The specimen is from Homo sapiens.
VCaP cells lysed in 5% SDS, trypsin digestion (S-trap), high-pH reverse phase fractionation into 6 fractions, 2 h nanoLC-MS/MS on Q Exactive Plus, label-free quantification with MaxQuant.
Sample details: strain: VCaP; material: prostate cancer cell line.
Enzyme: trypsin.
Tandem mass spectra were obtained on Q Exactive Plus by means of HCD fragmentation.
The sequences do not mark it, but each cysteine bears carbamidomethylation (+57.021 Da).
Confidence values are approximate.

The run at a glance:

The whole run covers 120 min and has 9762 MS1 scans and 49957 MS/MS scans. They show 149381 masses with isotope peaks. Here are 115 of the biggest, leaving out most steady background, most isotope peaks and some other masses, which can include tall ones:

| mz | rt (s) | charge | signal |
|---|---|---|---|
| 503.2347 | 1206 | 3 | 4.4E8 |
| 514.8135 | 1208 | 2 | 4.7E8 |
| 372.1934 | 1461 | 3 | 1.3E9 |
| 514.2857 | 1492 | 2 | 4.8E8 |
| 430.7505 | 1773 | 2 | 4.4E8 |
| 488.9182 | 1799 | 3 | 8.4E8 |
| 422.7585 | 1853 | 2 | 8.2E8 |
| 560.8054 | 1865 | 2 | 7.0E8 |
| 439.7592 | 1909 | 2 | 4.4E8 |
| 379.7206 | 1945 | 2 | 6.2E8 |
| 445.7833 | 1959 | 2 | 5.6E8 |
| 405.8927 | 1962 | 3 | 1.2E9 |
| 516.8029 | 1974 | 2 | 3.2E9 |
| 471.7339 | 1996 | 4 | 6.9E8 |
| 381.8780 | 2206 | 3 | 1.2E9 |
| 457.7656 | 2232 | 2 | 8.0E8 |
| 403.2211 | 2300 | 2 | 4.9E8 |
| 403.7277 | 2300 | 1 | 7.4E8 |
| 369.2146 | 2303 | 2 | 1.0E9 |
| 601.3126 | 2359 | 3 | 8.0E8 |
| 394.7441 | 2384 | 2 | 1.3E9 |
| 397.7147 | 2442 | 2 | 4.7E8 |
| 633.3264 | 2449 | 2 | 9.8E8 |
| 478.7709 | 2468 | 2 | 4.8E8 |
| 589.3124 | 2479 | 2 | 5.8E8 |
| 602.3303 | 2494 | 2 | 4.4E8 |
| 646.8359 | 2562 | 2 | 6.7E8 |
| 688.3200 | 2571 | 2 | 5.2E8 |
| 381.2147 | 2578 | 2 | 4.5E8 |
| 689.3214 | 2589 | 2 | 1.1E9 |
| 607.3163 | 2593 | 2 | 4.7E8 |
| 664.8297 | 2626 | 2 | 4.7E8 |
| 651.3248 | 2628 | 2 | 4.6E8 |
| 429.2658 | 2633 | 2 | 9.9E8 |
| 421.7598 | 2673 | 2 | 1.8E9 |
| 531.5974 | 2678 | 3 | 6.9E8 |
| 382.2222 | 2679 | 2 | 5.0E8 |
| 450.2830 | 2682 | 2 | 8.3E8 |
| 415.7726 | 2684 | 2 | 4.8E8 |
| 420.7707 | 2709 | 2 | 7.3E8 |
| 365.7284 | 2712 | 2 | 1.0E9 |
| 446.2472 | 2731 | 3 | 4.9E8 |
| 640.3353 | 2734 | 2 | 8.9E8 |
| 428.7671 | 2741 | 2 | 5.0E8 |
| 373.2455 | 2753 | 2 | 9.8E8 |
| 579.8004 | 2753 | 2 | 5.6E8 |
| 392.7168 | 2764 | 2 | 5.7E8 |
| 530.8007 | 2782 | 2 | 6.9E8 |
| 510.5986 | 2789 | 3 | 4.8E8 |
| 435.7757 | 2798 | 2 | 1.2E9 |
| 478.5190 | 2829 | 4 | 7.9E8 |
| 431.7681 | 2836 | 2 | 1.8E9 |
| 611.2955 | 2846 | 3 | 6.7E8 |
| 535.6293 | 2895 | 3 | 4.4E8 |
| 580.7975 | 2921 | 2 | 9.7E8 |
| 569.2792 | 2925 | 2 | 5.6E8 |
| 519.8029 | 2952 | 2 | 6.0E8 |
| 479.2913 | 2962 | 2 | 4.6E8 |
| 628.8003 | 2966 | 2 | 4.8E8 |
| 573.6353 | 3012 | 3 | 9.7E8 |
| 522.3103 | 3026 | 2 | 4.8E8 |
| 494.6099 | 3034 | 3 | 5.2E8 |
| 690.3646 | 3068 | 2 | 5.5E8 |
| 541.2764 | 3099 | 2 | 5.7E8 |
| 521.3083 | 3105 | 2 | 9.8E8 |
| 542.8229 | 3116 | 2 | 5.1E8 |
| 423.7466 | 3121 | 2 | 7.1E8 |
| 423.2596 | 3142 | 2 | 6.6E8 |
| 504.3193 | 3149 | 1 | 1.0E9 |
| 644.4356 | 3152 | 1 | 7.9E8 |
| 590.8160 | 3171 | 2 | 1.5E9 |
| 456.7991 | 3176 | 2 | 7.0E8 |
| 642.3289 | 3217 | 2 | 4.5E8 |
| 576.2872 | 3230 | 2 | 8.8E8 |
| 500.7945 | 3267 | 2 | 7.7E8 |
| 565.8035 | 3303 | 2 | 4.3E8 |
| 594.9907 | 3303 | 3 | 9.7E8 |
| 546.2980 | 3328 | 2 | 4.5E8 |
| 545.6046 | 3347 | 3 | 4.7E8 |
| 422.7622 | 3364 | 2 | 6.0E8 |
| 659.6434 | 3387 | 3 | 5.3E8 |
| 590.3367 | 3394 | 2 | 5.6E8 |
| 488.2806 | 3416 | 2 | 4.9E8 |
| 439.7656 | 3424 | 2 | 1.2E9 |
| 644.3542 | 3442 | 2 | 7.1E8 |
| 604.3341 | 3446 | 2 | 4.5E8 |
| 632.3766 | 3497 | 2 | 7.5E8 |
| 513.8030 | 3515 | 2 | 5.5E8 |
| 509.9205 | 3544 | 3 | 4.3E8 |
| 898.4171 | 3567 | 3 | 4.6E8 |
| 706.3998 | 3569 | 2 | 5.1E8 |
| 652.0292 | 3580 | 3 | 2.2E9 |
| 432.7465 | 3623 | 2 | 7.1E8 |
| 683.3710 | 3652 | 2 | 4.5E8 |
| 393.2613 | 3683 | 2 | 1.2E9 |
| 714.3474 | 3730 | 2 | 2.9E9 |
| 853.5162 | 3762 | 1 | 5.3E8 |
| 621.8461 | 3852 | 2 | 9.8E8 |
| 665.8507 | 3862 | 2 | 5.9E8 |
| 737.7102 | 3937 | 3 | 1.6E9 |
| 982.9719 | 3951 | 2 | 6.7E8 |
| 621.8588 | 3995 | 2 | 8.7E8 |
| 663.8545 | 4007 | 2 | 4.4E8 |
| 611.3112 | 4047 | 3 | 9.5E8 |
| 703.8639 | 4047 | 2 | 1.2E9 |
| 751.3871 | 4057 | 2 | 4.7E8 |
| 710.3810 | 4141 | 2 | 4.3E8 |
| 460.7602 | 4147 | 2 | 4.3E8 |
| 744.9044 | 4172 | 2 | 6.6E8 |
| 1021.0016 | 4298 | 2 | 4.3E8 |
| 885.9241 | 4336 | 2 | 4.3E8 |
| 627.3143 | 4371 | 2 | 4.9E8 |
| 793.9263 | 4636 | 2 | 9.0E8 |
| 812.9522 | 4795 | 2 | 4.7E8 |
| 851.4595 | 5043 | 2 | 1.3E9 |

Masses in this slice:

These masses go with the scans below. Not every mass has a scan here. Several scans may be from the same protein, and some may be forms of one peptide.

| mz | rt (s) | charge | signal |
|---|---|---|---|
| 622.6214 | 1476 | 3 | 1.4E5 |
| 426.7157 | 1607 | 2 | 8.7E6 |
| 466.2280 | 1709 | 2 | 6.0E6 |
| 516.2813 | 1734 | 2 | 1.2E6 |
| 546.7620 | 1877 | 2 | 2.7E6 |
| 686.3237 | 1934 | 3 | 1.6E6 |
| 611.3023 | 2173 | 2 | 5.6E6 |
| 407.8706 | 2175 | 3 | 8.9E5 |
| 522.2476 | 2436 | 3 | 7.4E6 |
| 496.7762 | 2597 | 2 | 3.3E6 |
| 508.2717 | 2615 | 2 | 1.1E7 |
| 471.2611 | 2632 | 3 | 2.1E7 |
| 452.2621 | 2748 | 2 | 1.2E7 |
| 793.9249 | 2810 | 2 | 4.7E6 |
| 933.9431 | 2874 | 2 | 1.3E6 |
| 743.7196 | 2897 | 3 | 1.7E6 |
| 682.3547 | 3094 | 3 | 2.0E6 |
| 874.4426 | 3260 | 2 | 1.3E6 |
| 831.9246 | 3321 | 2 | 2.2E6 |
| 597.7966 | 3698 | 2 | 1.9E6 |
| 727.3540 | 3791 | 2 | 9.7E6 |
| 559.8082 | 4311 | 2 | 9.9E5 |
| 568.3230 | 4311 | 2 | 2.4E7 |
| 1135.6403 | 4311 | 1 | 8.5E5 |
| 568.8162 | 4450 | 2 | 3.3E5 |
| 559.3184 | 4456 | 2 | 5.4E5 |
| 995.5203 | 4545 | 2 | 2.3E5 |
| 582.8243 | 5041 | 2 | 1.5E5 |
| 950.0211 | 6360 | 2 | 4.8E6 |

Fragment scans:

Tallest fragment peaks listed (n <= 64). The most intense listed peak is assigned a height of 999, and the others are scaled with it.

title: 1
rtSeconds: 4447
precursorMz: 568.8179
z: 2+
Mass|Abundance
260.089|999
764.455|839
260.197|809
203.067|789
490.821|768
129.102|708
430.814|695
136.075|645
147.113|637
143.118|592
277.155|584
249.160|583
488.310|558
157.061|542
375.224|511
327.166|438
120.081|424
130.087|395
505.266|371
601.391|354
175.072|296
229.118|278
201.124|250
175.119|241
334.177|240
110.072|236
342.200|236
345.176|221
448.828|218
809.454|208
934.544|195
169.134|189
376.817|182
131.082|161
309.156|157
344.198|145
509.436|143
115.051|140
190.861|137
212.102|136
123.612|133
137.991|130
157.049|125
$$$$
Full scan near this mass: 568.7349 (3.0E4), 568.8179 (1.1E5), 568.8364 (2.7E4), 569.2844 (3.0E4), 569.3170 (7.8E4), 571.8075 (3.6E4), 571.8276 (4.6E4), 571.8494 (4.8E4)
Marked peaks: 147.113 is y1 +K; 260.197 is y2 +L; 375.224 is y3 +N[Deamidated]; 488.310 is y4 +I; 601.391 is y5 +I; 764.455 is y6 +Y; 203.067 is b2 +SD; 260.089 is b3 +G; 129.102 is y1-H2O; 130.087 is y1-NH3; 175.072 is a2; 201.124 is int. IN[Deamidated]-CO; 229.118 is int. IN[Deamidated]; 249.160 is int. IY-CO; 277.155 is int. IY; 334.177 is int. GIY; 342.200 is int. IIN[Deamidated]; 505.266 is int. YIIN[Deamidated]; 136.075 is imm Y
Peptide call: SDGIYIIN[Deamidated]LK
Estimated probability: 99%

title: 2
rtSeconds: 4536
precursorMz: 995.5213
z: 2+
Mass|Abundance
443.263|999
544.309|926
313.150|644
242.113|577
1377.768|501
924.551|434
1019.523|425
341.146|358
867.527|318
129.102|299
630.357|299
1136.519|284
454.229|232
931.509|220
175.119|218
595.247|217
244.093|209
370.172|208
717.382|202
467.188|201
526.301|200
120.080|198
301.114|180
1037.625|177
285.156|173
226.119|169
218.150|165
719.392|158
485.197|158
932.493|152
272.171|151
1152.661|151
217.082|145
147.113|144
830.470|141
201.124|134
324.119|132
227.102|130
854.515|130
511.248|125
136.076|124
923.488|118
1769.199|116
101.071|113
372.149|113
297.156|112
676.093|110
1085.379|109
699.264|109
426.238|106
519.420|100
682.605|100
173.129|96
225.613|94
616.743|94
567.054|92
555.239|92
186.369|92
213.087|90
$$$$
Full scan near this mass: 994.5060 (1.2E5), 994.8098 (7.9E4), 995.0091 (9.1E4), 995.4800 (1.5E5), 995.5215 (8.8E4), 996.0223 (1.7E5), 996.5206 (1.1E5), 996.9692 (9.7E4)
Marked peaks: 147.113 is y1 +K; 218.150 is y2 +A; 443.263 is y4 +PQ; 544.309 is y5 +T; 867.527 is y8 +PLI; 924.551 is y9 +G; 1152.661 is y11 +DL; 1377.768 is y14 +PGA; 242.113 is b2 +[Formyl]-VN; 313.150 is b3 +A; 370.172 is b4 +G; 485.197 is b5 +D; 129.102 is y1-H2O; 201.124 is y2-NH3; 426.238 is y4-NH3; 526.301 is y5-H2O; 467.188 is b5-H2O; 595.247 is b6-H2O; 285.156 is a3; 226.119 is int. QP; 244.093 is int. DQ; 297.156 is int. PQA; 301.114 is int. GDQ; 341.146 is int. DQP; 372.149 is int. AGDQ; 454.229 is int. PGADL; 511.248 is int. PGADLG; 101.071 is imm Q
Peptide call: [Formyl]-VNAGDQPGADLGPLITPQAK
Estimated probability: 85%
Also possible: something unlisted 15%

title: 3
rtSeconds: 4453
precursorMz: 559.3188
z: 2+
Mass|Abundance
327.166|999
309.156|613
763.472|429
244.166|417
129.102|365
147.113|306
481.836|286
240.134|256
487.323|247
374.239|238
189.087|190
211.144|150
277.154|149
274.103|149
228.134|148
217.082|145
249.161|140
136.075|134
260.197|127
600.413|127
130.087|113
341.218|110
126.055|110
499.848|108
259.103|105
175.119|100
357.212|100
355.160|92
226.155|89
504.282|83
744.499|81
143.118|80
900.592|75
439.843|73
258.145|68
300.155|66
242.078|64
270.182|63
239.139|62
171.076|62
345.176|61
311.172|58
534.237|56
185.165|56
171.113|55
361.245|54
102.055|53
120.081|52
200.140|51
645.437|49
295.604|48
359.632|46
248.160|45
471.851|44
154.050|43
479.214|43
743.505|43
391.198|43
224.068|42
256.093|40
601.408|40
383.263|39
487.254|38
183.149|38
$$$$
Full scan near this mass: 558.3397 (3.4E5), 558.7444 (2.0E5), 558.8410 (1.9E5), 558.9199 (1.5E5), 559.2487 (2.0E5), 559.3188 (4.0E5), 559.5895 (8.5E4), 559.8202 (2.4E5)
Marked peaks: 147.113 is y1 +K; 260.197 is y2 +L; 374.239 is y3 +N; 487.323 is y4 +I; 600.413 is y5 +I; 763.472 is y6 +Y; 242.078 is b3 +SD[Dehydrated]G; 355.160 is b4 +I; 129.102 is y1-H2O; 130.087 is y1-NH3; 357.212 is y3-NH3; 224.068 is b3-H2O; 327.166 is a4; 341.218 is int. IIN; 504.282 is int. YIIN; 136.075 is imm Y
Peptide call: SD[Dehydrated]GIYIINLK
Estimated probability: 75%
Also possible: S[Dehydrated]DGIYIINLK 10%
The peaks do not settle the modification site.

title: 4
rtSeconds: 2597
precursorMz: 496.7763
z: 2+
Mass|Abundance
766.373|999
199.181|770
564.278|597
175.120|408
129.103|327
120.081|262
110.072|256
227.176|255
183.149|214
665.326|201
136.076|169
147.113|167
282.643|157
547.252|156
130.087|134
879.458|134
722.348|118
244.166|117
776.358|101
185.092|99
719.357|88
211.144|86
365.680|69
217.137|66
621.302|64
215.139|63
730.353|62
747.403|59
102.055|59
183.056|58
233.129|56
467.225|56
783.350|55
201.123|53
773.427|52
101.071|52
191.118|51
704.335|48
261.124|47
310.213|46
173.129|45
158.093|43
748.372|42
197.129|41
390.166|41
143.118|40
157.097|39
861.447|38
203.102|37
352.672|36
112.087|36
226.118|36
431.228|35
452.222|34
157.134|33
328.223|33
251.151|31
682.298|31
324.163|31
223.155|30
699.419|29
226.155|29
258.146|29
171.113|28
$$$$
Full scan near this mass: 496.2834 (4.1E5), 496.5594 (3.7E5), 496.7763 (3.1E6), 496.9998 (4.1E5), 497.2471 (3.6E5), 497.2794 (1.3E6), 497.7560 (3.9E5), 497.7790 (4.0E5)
Marked peaks: 175.120 is y1 +R; 467.225 is y3 +YE; 564.278 is y4 +P; 282.643 is y4++; 665.326 is y5 +T; 766.373 is y6 +T; 879.458 is y7 +L; 227.176 is b2 +LL; 328.223 is b3 +T; 158.093 is y1-NH3; 547.252 is y4-NH3; 324.163 is y5-H2O++; 861.447 is y7-H2O; 431.228 is y7-H2O++; 310.213 is b3-H2O; 199.181 is a2; 185.092 is int. TT-H2O; 197.129 is int. LT-H2O; 203.102 is int. TT; 215.139 is int. LT; 233.129 is int. PY-CO; 261.124 is int. PY; 390.166 is int. PYE; 102.055 is imm E; 112.087 is imm R-NH3; 136.076 is imm Y
Peptide call: LLTTPYER
Estimated probability: 99%

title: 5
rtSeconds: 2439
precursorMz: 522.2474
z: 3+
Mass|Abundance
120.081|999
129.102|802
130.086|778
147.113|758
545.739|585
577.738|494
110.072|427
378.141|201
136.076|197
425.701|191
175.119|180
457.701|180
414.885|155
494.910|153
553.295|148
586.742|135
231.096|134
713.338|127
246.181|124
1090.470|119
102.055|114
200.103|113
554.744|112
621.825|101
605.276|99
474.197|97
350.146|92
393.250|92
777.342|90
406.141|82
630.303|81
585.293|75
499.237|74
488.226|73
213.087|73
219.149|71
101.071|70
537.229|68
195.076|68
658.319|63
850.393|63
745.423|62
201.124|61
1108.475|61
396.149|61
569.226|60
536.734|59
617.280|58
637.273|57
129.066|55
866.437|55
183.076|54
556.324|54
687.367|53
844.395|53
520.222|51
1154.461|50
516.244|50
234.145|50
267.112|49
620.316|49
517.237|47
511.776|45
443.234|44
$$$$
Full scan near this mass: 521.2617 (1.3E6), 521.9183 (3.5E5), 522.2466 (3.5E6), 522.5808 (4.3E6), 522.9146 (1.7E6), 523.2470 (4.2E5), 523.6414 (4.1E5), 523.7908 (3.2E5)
Marked peaks: 147.113 is y1 +K; 246.181 is y2 +V; 393.250 is y3 +F; 866.437 is y7; 511.776 is y8++ +R; 585.293 is y9++ +M[Oxidation]; 396.149 is b3 +EEH; 350.146 is b5++ +M[Oxidation]R; 586.742 is b9++; 129.102 is y1-H2O; 130.086 is y1-NH3; 553.295 is y9-CH4SO++; 378.141 is b3-H2O; 520.222 is b8-H2O++; 1108.475 is b9-CH4SO; 1154.461 is b9-H2O; 577.738 is b9-H2O++; 102.055 is a1; 231.096 is a2; 516.244 is precursor-H2O+++; 474.197 is int. PFND; 110.072 is imm H; 120.081 is imm F
Peptide call: EEHM[Oxidation]RPFNDFVK
Estimated probability: 99%

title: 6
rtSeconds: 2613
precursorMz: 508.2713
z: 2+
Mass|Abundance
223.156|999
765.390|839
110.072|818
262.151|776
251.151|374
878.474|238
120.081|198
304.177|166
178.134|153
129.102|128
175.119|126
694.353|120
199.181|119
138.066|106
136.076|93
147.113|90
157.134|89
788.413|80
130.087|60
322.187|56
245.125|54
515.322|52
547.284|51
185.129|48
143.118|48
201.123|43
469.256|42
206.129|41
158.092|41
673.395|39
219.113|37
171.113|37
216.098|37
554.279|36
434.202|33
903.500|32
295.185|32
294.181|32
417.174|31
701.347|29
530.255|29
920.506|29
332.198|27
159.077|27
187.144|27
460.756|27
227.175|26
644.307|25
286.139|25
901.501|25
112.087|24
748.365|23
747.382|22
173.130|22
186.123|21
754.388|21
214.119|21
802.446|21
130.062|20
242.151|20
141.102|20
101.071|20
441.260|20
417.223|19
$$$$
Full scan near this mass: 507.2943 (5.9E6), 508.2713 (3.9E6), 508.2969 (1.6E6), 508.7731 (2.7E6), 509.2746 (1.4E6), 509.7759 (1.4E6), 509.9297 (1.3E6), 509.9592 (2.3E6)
Marked peaks: 175.119 is y1 +R; 262.151 is y2 +S; 434.202 is y4 +GD; 547.284 is y5 +I; 694.353 is y6 +F; 765.390 is y7 +A; 878.474 is y8 +I; 251.151 is b2 +HI; 322.187 is b3 +A; 469.256 is b4 +F; 754.388 is b7 +IGD; 158.092 is y1-NH3; 245.125 is y2-NH3; 417.174 is y4-NH3; 530.255 is y5-NH3; 747.382 is y7-H2O; 748.365 is y7-NH3; 304.177 is b3-H2O; 223.156 is a2; 441.260 is a4; 143.118 is int. IG-CO; 157.134 is int. IA-CO; 171.113 is int. IG; 185.129 is int. IA; 219.113 is int. AF; 286.139 is int. IGD; 332.198 is int. IAF; 110.072 is imm H; 112.087 is imm R-NH3; 120.081 is imm F
Peptide call: HIAFIGDSR
Estimated probability: 99%

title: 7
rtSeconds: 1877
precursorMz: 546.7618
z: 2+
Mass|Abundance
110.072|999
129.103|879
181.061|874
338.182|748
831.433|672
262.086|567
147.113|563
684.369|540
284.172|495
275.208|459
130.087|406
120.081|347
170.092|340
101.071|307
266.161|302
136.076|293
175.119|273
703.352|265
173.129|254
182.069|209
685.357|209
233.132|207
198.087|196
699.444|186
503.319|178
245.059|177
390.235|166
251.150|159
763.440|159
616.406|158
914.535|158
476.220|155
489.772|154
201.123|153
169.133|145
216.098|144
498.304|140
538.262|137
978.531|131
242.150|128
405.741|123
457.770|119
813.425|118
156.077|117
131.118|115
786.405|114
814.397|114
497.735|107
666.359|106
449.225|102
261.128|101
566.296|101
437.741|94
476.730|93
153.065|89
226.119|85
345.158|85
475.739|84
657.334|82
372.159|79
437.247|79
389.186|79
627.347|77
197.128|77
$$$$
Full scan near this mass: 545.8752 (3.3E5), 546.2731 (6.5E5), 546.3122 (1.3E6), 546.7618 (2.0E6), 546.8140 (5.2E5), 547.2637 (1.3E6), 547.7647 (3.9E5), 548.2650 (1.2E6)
Marked peaks: 147.113 is y1 +K; 284.172 is y2 +H; 498.304 is y4 +TL; 627.347 is y5 +E; 684.369 is y6 +G; 831.433 is y7 +F; 262.086 is b2 +NM[Oxidation]; 129.103 is y1-H2O; 130.087 is y1-NH3; 266.161 is y2-H2O; 666.359 is y6-H2O; 813.425 is y7-H2O; 198.087 is b2-CH4SO; 245.059 is b2-NH3; 345.158 is b3-CH4SO; 110.072 is imm H; 120.081 is imm F
Peptide call: NM[Oxidation]FGETLHK
Estimated probability: 99%

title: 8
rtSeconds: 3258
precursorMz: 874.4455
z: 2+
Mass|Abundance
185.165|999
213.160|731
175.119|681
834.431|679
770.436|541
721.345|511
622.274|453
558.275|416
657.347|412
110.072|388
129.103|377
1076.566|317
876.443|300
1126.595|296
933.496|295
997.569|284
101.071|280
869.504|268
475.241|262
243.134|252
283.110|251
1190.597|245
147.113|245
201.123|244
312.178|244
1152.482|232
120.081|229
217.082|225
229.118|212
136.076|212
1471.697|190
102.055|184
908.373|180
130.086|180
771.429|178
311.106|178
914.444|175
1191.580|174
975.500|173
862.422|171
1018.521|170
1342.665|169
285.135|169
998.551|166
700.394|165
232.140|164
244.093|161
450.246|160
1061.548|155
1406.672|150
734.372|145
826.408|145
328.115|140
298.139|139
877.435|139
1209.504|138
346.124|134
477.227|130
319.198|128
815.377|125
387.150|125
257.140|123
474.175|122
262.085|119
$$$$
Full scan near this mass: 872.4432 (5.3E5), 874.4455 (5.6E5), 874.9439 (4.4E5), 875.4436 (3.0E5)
Marked peaks: 175.119 is y1 +R; 312.178 is y2 +H; 475.241 is y3 +Y; 622.274 is y4 +M[Oxidation]; 721.345 is y5 +V; 834.431 is y6 +L; 933.496 is y7 +V; 1061.548 is y8 +Q; 1190.597 is y9 +E; 1406.672 is y11 +SE; 213.160 is b2 +VL; 558.275 is b5 +ESE; 815.377 is b7 +EQ; 914.444 is b8 +V; 1126.595 is b10 +LV; 657.347 is y5-CH4SO; 869.504 is y7-CH4SO; 1342.665 is y11-CH4SO; 185.165 is a2; 217.082 is int. ES; 243.134 is int. LE; 283.110 is int. M[Oxidation]Y-CO; 311.106 is int. M[Oxidation]Y; 328.115 is int. ESE-H2O; 346.124 is int. ESE; 387.150 is int. EEQ; 101.071 is imm Q; 102.055 is imm E; 110.072 is imm H; 136.076 is imm Y
Peptide call: VLESEEQVLVM[Oxidation]YHR
Estimated probability: 90%

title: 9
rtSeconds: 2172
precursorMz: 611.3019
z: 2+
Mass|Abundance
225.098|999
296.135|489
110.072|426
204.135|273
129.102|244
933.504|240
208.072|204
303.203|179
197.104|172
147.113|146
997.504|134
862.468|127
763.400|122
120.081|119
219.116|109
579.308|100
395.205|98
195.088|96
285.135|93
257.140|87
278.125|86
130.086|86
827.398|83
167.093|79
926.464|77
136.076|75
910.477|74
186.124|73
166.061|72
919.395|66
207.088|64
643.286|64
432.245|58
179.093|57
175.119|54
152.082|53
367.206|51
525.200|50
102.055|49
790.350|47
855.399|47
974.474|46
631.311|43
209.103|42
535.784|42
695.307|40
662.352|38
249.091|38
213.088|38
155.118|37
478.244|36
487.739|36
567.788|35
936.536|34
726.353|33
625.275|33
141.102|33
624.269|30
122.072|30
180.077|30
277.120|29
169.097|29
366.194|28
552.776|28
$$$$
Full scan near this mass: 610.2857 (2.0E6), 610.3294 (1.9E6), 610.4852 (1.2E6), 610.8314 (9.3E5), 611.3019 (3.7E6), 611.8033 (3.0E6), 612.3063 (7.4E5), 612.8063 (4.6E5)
Marked peaks: 147.113 is y1 +K; 204.135 is y2 +G; 303.203 is y3 +V; 432.245 is y4 +E; 579.308 is y5 +F; 726.353 is y6 +M[Oxidation]; 827.398 is y7 +T; 926.464 is y8 +V; 997.504 is y9 +A; 567.788 is y10++ +H; 225.098 is b2 +SH; 296.135 is b3 +A; 395.205 is b4 +V; 643.286 is b6 +TM[Oxidation]; 790.350 is b7 +F; 919.395 is b8 +E; 129.102 is y1-H2O; 130.086 is y1-NH3; 186.124 is y2-H2O; 662.352 is y6-CH4SO; 763.400 is y7-CH4SO; 862.468 is y8-CH4SO; 933.504 is y9-CH4SO; 535.784 is y10-CH4SO++; 207.088 is b2-H2O; 278.125 is b3-H2O; 478.244 is b5-H2O; 625.275 is b6-H2O; 855.399 is b8-CH4SO; 197.104 is a2; 209.103 is int. HA; 249.091 is int. TM[Oxidation]; 277.120 is int. FE; 525.200 is int. TM[Oxidation]FE; 102.055 is imm E; 110.072 is imm H; 120.081 is imm F
Peptide call: SHAVTM[Oxidation]FEVGK
Estimated probability: 99%

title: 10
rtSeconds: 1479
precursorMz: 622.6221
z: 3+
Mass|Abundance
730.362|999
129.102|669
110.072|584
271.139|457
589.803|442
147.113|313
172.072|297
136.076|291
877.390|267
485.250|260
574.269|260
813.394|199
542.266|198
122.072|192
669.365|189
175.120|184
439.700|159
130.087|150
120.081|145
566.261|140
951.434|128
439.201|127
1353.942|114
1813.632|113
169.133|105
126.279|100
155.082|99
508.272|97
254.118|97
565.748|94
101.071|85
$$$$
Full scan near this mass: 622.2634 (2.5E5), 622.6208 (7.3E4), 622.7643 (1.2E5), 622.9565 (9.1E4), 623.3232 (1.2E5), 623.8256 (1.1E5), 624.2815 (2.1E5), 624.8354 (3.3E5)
Marked peaks: no assignments
Peptide call: no peptide assigned

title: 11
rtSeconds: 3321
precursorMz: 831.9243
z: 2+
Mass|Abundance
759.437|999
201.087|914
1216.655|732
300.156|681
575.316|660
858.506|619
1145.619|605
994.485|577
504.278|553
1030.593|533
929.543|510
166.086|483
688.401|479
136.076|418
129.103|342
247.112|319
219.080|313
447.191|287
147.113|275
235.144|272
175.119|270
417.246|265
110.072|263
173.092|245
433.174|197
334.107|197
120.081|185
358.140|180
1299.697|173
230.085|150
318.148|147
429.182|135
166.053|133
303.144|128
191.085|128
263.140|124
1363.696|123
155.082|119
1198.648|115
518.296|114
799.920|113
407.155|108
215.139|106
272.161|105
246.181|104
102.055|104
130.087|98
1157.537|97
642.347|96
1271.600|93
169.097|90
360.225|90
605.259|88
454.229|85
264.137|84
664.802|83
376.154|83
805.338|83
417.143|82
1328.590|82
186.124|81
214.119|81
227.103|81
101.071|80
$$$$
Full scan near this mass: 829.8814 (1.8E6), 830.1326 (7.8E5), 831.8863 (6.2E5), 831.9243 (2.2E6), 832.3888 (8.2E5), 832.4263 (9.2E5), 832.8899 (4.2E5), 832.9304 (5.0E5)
Marked peaks: 147.113 is y1 +K; 246.181 is y2 +V; 360.225 is y3 +N; 417.246 is y4 +G; 504.278 is y5 +S; 575.316 is y6 +A; 688.401 is y7 +L; 759.437 is y8 +A; 858.506 is y9 +V; 929.543 is y10 +A; 1030.593 is y11 +T; 1145.619 is y12 +D; 1216.655 is y13 +A; 1363.696 is y14 +M[Oxidation]; 201.087 is b2 +AE; 300.156 is b3 +V; 447.191 is b4 +M[Oxidation]; 805.338 is b8; 129.103 is y1-H2O; 130.087 is y1-NH3; 1198.648 is y13-H2O; 1299.697 is y14-CH4SO; 429.182 is b4-H2O; 454.229 is b5-CH4SO; 173.092 is a2; 272.161 is a3; 799.920 is precursor-CH4SO++; 186.124 is int. NV-CO; 191.085 is int. M[Oxidation]A-CO; 214.119 is int. NV; 219.080 is int. M[Oxidation]A; 247.112 is int. VM[Oxidation]; 318.148 is int. VM[Oxidation]A; 334.107 is int. M[Oxidation]AD; 376.154 is int. EVM[Oxidation]; 433.174 is int. VM[Oxidation]AD; 102.055 is imm E
Peptide call: AEVM[Oxidation]ADTAVALASGNVK
Estimated probability: 99%

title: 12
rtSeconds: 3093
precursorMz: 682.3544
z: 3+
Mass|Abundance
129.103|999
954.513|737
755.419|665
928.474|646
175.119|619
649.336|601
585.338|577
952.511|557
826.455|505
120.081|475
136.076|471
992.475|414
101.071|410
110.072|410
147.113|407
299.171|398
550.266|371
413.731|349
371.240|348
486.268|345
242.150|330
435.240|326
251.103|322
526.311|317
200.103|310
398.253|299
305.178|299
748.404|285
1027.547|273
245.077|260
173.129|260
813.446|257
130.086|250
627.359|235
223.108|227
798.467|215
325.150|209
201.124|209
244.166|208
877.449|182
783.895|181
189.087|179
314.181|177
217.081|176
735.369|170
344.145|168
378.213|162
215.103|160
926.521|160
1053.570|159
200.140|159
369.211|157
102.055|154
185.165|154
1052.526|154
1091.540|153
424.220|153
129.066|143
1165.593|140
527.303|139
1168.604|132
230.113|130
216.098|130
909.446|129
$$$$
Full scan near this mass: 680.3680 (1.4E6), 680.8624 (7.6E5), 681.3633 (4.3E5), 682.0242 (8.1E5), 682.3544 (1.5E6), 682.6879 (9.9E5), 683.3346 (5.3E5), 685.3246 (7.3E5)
Marked peaks: 175.119 is y1 +R; 435.240 is y3 +IM[Oxidation]; 550.266 is y4 +D; 649.336 is y5 +V; 748.404 is y6 +V; 877.449 is y7 +E; 992.475 is y8 +D; 1091.540 is y9 +V; 398.253 is b3 +RLQ; 526.311 is b4 +Q; 627.359 is b5 +T; 314.181 is b5++; 755.419 is b6 +Q; 378.213 is b6++; 826.455 is b7 +A; 413.731 is b7++; 954.513 is b8 +Q; 1168.604 is b10 +VD; 371.240 is y3-CH4SO; 486.268 is y4-CH4SO; 585.338 is y5-CH4SO; 813.446 is y7-CH4SO; 928.474 is y8-CH4SO; 1027.547 is y9-CH4SO; 305.178 is b5-H2O++; 369.211 is b6-H2O++; 926.521 is a8; 299.171 is int. AQV; 344.145 is int. VDE; 101.071 is imm Q; 102.055 is imm E
Peptide call: RLQQTQAQVDEVVDIM[Oxidation]R
Estimated probability: 99%

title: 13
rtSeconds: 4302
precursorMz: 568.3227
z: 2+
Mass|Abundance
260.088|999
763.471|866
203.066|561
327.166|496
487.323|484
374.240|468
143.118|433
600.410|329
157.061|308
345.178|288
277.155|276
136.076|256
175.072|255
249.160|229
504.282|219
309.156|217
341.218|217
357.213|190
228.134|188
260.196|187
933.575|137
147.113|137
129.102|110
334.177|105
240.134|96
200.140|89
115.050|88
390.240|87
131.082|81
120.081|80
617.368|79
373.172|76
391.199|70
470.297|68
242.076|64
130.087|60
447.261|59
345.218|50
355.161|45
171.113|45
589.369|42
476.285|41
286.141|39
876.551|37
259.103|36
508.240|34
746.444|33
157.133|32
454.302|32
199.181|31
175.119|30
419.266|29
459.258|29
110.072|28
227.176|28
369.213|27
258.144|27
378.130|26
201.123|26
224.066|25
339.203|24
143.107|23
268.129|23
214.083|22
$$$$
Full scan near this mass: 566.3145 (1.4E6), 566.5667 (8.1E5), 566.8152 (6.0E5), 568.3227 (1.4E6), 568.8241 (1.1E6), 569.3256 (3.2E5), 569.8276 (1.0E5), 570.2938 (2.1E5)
Relative to scan 1, this peptide measures about 0.99 Da lighter. Shared peaks include scan 1's b2, b3, y1 and y2. Shifted by that mass: that scan's y3 to 374.240, y4 to 487.323, y5 to 600.410, y6 to 763.471.
Marked peaks: 147.113 is y1 +K; 260.196 is y2 +L; 374.240 is y3 +N; 487.323 is y4 +I; 600.410 is y5 +I; 763.471 is y6 +Y; 876.551 is y7 +I; 933.575 is y8 +G; 203.066 is b2 +SD; 260.088 is b3 +G; 373.172 is b4 +I; 129.102 is y1-H2O; 130.087 is y1-NH3; 357.213 is y3-NH3; 470.297 is y4-NH3; 746.444 is y6-NH3; 242.076 is b3-H2O; 355.161 is b4-H2O; 175.072 is a2; 345.178 is a4; 143.118 is int. GI-CO; 171.113 is int. GI; 199.181 is int. II-CO; 200.140 is int. IN-CO; 227.176 is int. II; 228.134 is int. IN; 249.160 is int. IY-CO; 277.155 is int. IY; 286.141 is int. DGI; 334.177 is int. GIY; 341.218 is int. IIN; 390.240 is int. IYI; 447.261 is int. GIYI; 454.302 is int. IINL; 504.282 is int. YIIN; 136.076 is imm Y
Peptide call: SDGIYIINLK
Estimated probability: 99%

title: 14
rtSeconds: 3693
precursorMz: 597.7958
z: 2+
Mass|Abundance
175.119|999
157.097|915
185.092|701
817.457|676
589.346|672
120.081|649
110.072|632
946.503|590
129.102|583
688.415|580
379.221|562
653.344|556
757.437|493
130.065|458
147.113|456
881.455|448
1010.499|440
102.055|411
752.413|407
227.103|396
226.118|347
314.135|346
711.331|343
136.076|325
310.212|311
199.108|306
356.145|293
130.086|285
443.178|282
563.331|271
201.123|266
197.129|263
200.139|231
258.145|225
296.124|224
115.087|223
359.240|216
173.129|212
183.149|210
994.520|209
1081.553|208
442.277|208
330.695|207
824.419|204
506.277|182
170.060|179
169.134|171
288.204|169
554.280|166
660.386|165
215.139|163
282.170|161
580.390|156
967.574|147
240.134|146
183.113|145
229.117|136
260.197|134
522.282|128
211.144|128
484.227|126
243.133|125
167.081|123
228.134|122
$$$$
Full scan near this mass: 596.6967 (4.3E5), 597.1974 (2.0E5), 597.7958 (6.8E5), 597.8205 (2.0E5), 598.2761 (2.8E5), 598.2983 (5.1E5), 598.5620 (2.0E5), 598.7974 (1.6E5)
Marked peaks: 175.119 is y1 +R; 288.204 is y2 +I; 359.240 is y3 +A; 506.277 is y4 +M[Oxidation]; 653.344 is y5 +F; 752.413 is y6 +V; 881.455 is y7 +E; 1010.499 is y8 +E; 554.280 is y9++ +P; 185.092 is b2 +SP; 314.135 is b3 +E; 443.178 is b4 +E; 442.277 is y4-CH4SO; 589.346 is y5-CH4SO; 688.415 is y6-CH4SO; 817.457 is y7-CH4SO; 946.503 is y8-CH4SO; 522.282 is y9-CH4SO++; 167.081 is b2-H2O; 296.124 is b3-H2O; 157.097 is a2; 356.145 is int. PEE; 102.055 is imm E; 120.081 is imm F
Peptide call: SPEEVFM[Oxidation]AIR
Estimated probability: 99%

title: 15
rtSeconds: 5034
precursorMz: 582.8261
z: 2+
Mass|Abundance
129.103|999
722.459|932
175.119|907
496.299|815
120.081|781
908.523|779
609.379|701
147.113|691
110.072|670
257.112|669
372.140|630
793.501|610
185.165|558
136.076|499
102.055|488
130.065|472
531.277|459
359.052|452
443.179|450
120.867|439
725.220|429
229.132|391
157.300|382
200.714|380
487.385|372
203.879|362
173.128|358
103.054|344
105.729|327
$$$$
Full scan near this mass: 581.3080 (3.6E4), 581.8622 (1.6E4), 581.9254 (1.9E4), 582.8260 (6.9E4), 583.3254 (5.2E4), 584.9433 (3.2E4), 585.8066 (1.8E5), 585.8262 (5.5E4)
Marked peaks: 175.119 is y1 +R; 496.299 is y4 +HLA; 609.379 is y5 +L; 722.459 is y6 +L; 793.501 is y7 +A; 908.523 is y8 +D; 257.112 is b2 +[Formyl]-EV; 372.140 is b3 +D; 443.179 is b4 +A; 229.132 is y2-NH3; 102.055 is imm E; 110.072 is imm H
Peptide call: [Formyl]-EVDALLHLAR
Estimated probability: 90%

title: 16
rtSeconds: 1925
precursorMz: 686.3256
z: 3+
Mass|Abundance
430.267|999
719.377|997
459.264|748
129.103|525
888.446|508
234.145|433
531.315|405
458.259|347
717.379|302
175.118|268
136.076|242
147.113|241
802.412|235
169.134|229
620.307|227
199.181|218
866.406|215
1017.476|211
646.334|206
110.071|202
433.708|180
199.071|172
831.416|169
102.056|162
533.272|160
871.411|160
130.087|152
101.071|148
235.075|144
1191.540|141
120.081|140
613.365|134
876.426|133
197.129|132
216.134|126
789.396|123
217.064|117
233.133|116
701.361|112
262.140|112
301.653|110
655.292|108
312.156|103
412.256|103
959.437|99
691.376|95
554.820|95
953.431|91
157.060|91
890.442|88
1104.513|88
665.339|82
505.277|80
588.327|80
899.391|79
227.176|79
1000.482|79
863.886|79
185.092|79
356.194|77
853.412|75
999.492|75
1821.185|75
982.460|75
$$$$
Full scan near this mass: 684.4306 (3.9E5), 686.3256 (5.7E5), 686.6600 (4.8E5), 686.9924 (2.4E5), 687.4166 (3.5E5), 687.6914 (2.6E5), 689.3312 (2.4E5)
Marked peaks: 147.113 is y1 +K; 234.145 is y2 +S; 430.267 is y4 +PV; 531.315 is y5 +T; 646.334 is y6 +D; 717.379 is y7 +A; 831.416 is y8 +N; 888.446 is y9 +G; 1017.476 is y10 +E; 1104.513 is y11 +S; 1191.540 is y12 +S; 533.272 is b5; 620.307 is b6 +S; 719.377 is b7 +V; 866.406 is b8 +M[Oxidation]; 433.708 is b8++; 953.431 is b9 +S; 129.103 is y1-H2O; 130.087 is y1-NH3; 216.134 is y2-H2O; 412.256 is y4-H2O; 871.411 is y9-NH3; 999.492 is y10-H2O; 356.194 is b4-CH4SO; 301.653 is b6-H2O++; 701.361 is b7-H2O; 802.412 is b8-CH4SO; 505.277 is a5; 691.376 is a7; 169.134 is int. PV-CO; 197.129 is int. PV; 217.064 is int. SM[Oxidation]-H2O; 235.075 is int. SM[Oxidation]; 102.056 is imm E
Peptide call: KGSM[Oxidation]ISVM[Oxidation]SSEGNADTPVSK
Estimated probability: 99%

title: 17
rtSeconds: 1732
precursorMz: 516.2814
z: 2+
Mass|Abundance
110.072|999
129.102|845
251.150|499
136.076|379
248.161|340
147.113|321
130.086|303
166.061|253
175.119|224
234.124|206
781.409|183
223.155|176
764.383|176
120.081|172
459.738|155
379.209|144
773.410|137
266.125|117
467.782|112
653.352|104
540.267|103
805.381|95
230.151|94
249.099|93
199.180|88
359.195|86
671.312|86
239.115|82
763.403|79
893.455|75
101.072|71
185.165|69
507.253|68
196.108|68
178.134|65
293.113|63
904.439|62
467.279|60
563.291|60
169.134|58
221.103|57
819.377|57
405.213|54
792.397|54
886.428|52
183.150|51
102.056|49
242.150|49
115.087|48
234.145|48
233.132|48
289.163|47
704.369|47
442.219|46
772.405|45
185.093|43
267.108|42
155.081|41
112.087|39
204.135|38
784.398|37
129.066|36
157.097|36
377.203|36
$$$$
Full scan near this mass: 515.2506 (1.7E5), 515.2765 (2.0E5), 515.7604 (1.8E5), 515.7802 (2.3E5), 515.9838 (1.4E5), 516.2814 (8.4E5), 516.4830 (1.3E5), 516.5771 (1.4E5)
Marked peaks: 147.113 is y1 +K; 248.161 is y2 +T; 377.203 is y3 +E; 540.267 is y4 +Y; 653.352 is y5 +L; 781.409 is y6 +Q; 459.738 is y7++ +H; 251.150 is b2 +LH; 379.209 is b3 +Q; 784.398 is b6 +LYE; 129.102 is y1-H2O; 130.086 is y1-NH3; 230.151 is y2-H2O; 359.195 is y3-H2O; 763.403 is y6-H2O; 764.383 is y6-NH3; 223.155 is a2; 242.150 is int. QL; 266.125 is int. HQ; 293.113 is int. YE; 405.213 is int. QLY; 101.072 is imm Q; 102.056 is imm E; 110.072 is imm H; 136.076 is imm Y
Peptide call: LHQLYETK
Estimated probability: 99%

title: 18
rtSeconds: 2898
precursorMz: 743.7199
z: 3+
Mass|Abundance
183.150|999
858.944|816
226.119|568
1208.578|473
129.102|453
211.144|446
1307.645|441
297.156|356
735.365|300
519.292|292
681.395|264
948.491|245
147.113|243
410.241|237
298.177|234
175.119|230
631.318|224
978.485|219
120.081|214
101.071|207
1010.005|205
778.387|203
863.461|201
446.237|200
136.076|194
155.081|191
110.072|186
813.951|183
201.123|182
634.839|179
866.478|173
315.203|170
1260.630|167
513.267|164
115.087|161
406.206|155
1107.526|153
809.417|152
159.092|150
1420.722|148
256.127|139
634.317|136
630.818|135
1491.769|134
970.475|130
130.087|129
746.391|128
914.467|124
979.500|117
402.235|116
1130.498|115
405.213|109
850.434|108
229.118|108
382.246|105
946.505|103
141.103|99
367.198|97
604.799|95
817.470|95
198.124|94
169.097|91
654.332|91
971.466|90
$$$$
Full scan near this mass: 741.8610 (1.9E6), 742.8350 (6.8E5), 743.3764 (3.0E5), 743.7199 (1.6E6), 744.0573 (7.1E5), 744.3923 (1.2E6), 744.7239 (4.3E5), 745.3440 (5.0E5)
Marked peaks: 175.119 is y1 +R; 406.206 is y4 +SSG; 519.292 is y5 +I; 634.317 is y6 +D; 735.365 is y7 +T; 863.461 is y8 +K; 978.485 is y9 +D; 1107.526 is y10 +E; 1208.578 is y11 +T; 604.799 is y11++; 1307.645 is y12 +V; 654.332 is y12++; 1420.722 is y13 +I; 1491.769 is y14 +A; 746.391 is y14++; 858.944 is y16++ +PQ; 1010.005 is y19++ +SSQ; 211.144 is b2 +PL; 298.177 is b3 +S; 513.267 is b5 +SQ; 809.417 is b8 +PQA; 850.434 is y16-NH3++; 914.467 is y17-NH3++; 367.198 is b4-H2O; 183.150 is a2; 198.124 is int. QP-CO; 201.123 is int. LS; 226.119 is int. QP; 229.118 is int. DI; 297.156 is int. PQA; 410.241 is int. PQAI; 101.071 is imm Q
Peptide call: PLSSQPQAIVTEDKTDISSGR
Estimated probability: 99%

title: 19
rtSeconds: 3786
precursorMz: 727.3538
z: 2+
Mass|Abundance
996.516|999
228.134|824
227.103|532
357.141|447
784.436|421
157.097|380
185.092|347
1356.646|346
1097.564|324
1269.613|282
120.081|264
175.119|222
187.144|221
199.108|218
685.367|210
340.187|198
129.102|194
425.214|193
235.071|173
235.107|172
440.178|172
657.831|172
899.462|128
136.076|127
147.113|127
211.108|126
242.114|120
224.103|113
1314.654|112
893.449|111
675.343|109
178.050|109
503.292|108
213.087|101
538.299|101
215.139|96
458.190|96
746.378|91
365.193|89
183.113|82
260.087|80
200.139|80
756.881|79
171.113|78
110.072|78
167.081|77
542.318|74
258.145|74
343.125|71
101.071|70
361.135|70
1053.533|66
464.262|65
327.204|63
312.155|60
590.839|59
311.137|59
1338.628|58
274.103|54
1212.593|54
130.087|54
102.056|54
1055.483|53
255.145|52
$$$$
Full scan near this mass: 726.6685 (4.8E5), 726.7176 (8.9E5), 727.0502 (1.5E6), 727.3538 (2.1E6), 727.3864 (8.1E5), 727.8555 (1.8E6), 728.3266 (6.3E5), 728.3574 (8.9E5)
Marked peaks: 175.119 is y1 +R; 425.214 is y3 +SY; 538.299 is y4 +I; 685.367 is y5 +F; 784.436 is y6 +V; 899.462 is y7 +D; 996.516 is y8 +P; 1097.564 is y9 +T; 1212.593 is y10 +D; 1269.613 is y11 +G; 1356.646 is y12 +S; 185.092 is b2 +PS; 242.114 is b3 +G; 357.141 is b4 +D; 458.190 is b5 +T; 1338.628 is y12-H2O; 167.081 is b2-H2O; 224.103 is b3-H2O; 440.178 is b5-H2O; 157.097 is a2; 171.113 is int. TP-CO; 199.108 is int. TP; 213.087 is int. PD; 260.087 is int. SGD; 274.103 is int. GDT; 312.155 is int. PDV; 361.135 is int. SGDT; 120.081 is imm F; 136.076 is imm Y
Peptide call: PSGDTPDVFISYR
Estimated probability: 99%

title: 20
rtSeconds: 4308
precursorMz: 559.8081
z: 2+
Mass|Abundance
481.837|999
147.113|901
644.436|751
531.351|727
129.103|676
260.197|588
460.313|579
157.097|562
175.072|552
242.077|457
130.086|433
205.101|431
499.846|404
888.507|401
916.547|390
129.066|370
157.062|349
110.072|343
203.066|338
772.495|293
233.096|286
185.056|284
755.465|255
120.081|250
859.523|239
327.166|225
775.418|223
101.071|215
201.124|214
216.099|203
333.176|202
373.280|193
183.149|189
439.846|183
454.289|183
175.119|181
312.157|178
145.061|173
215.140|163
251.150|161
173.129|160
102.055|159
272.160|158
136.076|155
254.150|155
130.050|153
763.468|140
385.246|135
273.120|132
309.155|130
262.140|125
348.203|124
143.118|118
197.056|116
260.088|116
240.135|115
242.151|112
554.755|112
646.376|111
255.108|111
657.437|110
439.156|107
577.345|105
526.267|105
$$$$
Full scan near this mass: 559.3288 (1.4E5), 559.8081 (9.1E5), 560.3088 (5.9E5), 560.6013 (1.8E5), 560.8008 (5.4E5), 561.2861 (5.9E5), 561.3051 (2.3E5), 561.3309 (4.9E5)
Marked peaks: 147.113 is y1 +K; 260.197 is y2 +L; 373.280 is y3 +L; 460.313 is y4 +S; 531.351 is y5 +A; 644.436 is y6 +L; 772.495 is y7 +Q; 859.523 is y8 +S; 916.547 is y9 +G; 203.066 is b2 +N[Deamidated]S; 260.088 is b3 +G; 129.103 is y1-H2O; 130.086 is y1-NH3; 755.465 is y7-NH3; 185.056 is b2-H2O; 242.077 is b3-H2O; 175.072 is a2; 254.150 is int. LAS-H2O; 255.108 is int. GSQ-H2O; 272.160 is int. LAS; 273.120 is int. GSQ; 385.246 is int. LASL; 101.071 is imm Q
Peptide call: N[Deamidated]SGSQLASLLK
Estimated probability: 95%

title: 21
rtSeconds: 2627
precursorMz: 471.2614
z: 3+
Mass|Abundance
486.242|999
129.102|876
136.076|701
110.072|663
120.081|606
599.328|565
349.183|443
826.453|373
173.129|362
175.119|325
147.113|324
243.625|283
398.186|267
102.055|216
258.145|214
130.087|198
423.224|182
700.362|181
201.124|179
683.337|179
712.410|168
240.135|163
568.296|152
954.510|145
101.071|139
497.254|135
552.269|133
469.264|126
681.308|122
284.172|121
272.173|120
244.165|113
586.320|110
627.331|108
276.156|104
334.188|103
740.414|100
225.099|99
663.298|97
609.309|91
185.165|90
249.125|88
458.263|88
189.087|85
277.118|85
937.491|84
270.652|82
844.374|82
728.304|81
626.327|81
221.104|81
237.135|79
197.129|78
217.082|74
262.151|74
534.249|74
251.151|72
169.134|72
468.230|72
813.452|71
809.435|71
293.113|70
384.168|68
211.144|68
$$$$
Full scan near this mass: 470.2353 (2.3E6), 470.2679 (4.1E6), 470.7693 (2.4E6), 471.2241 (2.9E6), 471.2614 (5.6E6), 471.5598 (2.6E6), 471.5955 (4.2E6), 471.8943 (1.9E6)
Marked peaks: 175.119 is y1 +R; 262.151 is y2 +S; 349.183 is y3 +S; 486.242 is y4 +H; 243.625 is y4++; 599.328 is y5 +L; 712.410 is y6 +L; 826.453 is y7 +N; 954.510 is y8 +Q; 258.145 is b2 +KE; 458.263 is b4 +SL; 586.320 is b5 +Q; 700.362 is b6 +N; 813.452 is b7 +L; 468.230 is y4-H2O; 937.491 is y8-NH3; 240.135 is b2-H2O; 683.337 is b6-NH3; 173.129 is int. SL-CO; 189.087 is int. ES-CO; 201.124 is int. SL; 217.082 is int. ES; 225.099 is int. HS; 251.151 is int. LH; 101.071 is imm Q; 102.055 is imm E; 110.072 is imm H
Peptide call: KESLQNLLHSSR
Estimated probability: 99%
Probably mixed in: LM[Oxidation]HVAYEEFEK, 3+, precursor 471.23. Ions: 147.113 is y1; 276.156 is y2; 398.186 is b3; 423.224 is y3; 497.254 is b4; 552.269 is y4; 568.296 is b5; 681.308 is y5; 844.374 is y6

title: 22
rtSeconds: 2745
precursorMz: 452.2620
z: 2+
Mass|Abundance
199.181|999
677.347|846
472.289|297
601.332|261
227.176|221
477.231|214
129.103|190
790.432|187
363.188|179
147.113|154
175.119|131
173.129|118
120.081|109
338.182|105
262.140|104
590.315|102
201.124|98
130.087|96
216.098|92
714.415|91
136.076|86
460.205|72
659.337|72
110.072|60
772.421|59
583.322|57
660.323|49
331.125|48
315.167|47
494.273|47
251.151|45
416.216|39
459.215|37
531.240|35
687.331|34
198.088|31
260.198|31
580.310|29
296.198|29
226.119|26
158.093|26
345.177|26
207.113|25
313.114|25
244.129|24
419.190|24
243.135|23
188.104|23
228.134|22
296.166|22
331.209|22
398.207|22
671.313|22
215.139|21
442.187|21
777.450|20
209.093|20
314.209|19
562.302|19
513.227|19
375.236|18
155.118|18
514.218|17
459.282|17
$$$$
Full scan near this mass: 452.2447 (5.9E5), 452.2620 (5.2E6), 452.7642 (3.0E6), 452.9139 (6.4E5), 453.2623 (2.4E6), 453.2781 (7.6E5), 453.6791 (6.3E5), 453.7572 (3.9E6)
Marked peaks: 147.113 is y1 +K; 262.140 is y2 +D; 363.188 is y3 +T; 477.231 is y4 +N; 590.315 is y5 +L; 677.347 is y6 +S; 790.432 is y7 +L; 227.176 is b2 +LL; 314.209 is b3 +S; 129.103 is y1-H2O; 130.087 is y1-NH3; 244.129 is y2-H2O; 345.177 is y3-H2O; 459.215 is y4-H2O; 460.205 is y4-NH3; 659.337 is y6-H2O; 660.323 is y6-NH3; 772.421 is y7-H2O; 296.198 is b3-H2O; 199.181 is a2; 173.129 is int. LS-CO; 188.104 is int. NT-CO; 198.088 is int. NT-H2O; 201.124 is int. LS; 216.098 is int. NT; 228.134 is int. LN; 313.114 is int. NTD-H2O; 315.167 is int. SLN; 331.125 is int. NTD; 416.216 is int. SLNT
Peptide call: LLSLNTDK
Estimated probability: 99%

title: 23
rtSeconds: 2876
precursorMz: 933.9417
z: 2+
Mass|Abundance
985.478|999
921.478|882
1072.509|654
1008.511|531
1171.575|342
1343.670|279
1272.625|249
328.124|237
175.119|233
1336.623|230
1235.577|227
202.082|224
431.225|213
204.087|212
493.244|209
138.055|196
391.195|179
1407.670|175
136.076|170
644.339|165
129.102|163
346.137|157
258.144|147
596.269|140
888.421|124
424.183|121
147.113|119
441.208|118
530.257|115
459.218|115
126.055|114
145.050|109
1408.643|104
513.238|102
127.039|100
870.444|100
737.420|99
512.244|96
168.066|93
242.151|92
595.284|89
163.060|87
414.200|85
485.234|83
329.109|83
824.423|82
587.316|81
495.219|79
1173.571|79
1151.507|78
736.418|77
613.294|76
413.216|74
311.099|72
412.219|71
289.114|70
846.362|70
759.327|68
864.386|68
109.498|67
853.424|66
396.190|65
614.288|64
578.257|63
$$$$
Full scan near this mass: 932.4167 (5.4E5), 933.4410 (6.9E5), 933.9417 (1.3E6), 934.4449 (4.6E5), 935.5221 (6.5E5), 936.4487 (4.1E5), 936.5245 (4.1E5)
Marked peaks: 175.119 is y1 +R; 391.195 is y3 +SE; 587.316 is y5 +PV; 644.339 is y6 +G; 888.421 is y8 +PM[Oxidation]; 985.478 is y9 +P; 493.244 is y9++; 1072.509 is y10 +S; 1235.577 is y11 +Y; 1336.623 is y12 +T; 1407.670 is y13 +A; 202.082 is b2 +SN; 289.114 is b3 +S; 346.137 is b4 +G; 459.218 is b5 +L; 530.257 is b6 +A; 824.423 is y8-CH4SO; 921.478 is y9-CH4SO; 1008.511 is y10-CH4SO; 1171.575 is y11-CH4SO; 1272.625 is y12-CH4SO; 328.124 is b4-H2O; 329.109 is b4-NH3; 441.208 is b5-H2O; 512.244 is b6-H2O; 513.238 is b6-NH3; 613.294 is b7-H2O; 614.288 is b7-NH3; 864.386 is b9-NH3; 431.225 is a5; 242.151 is int. GLA; 258.144 is int. SGL; 136.076 is imm Y
Peptide call: SNSGLATYSPPM[Oxidation]GPVSER selected as M+1
Estimated probability: 98%

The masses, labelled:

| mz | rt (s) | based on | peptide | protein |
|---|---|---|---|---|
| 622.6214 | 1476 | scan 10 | no label | - |
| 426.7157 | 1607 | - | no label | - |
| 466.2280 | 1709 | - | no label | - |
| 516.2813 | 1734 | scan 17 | LHQLYETK | CCDC186 |
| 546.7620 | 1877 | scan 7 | NM[Oxidation]FGETLHK | NF1 |
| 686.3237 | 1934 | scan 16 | KGSM[Oxidation]ISVM[Oxidation]SSEGNADTPVSK | NF1 |
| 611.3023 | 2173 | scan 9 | SHAVTM[Oxidation]FEVGK | FAM91A1 |
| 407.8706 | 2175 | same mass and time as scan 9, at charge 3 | SHAVTM[Oxidation]FEVGK | FAM91A1 |
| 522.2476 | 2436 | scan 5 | EEHM[Oxidation]RPFNDFVK | NF1 |
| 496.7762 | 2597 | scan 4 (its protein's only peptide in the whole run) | LLTTPYER | DXO (rests on one peptide) |
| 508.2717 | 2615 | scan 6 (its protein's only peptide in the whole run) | HIAFIGDSR | CASD1 (rests on one peptide) |
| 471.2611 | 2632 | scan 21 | KESLQNLLHSSR | FAM91A1 |
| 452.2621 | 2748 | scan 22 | LLSLNTDK | CCDC186 |
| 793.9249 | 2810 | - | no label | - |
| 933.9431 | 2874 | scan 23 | SNSGLATYSPPM[Oxidation]GPVSER selected as M+1 | NF1 |
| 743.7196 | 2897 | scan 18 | PLSSQPQAIVTEDKTDISSGR | MLH1 |
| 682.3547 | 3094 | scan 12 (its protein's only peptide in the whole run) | RLQQTQAQVDEVVDIM[Oxidation]R | VAMP2 (rests on one peptide) |
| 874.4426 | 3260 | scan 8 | VLESEEQVLVM[Oxidation]YHR | CUL2 |
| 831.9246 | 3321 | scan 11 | AEVM[Oxidation]ADTAVALASGNVK | NF1 |
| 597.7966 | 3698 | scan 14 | SPEEVFM[Oxidation]AIR | NF1 |
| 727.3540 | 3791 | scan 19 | PSGDTPDVFISYR | SARM1 |
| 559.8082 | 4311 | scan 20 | N[Deamidated]SGSQLASLLK | SARM1 |
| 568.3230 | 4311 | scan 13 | SDGIYIINLK | RPSA2 (or a close relative) |
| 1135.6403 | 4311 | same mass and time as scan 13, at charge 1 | SDGIYIINLK | RPSA2 (or a close relative) |
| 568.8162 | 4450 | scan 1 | SDGIYIIN[Deamidated]LK | RPSA2 (or a close relative) |
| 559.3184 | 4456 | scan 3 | SD[Dehydrated]GIYIINLK (site uncertain) | RPSA2 (or a close relative) |
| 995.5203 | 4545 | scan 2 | [Formyl]-VNAGDQPGADLGPLITPQAK | ALDH6A1 |
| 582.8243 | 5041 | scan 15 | [Formyl]-EVDALLHLAR | KIFC1 |
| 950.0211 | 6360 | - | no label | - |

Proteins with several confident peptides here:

- Scans 5, 7, 11, 14, 16 and 23: 6 peptides of Neurofibromin (NF1, P21359). These scans cover residues 441-449, 856-893, 1458-1469, 2028-2044 and 2355-2364 of its 2839 residues.
- Scans 9 and 21: 2 peptides of Protein FAM91A1 (FAM91A1, Q658Y4). These scans cover residues 401-411 and 752-763 of its 838 residues.
- Scans 17 and 22: 2 peptides of Coiled-coil domain-containing protein 186 (CCDC186, Q7Z3E2). These scans cover residues 44-51 and 360-367 of its 898 residues.
- Scans 19 and 20: 2 peptides of NAD(+) hydrolase SARM1 (SARM1, Q6SZW1). These scans cover residues 557-569 and 571-581 of its 724 residues.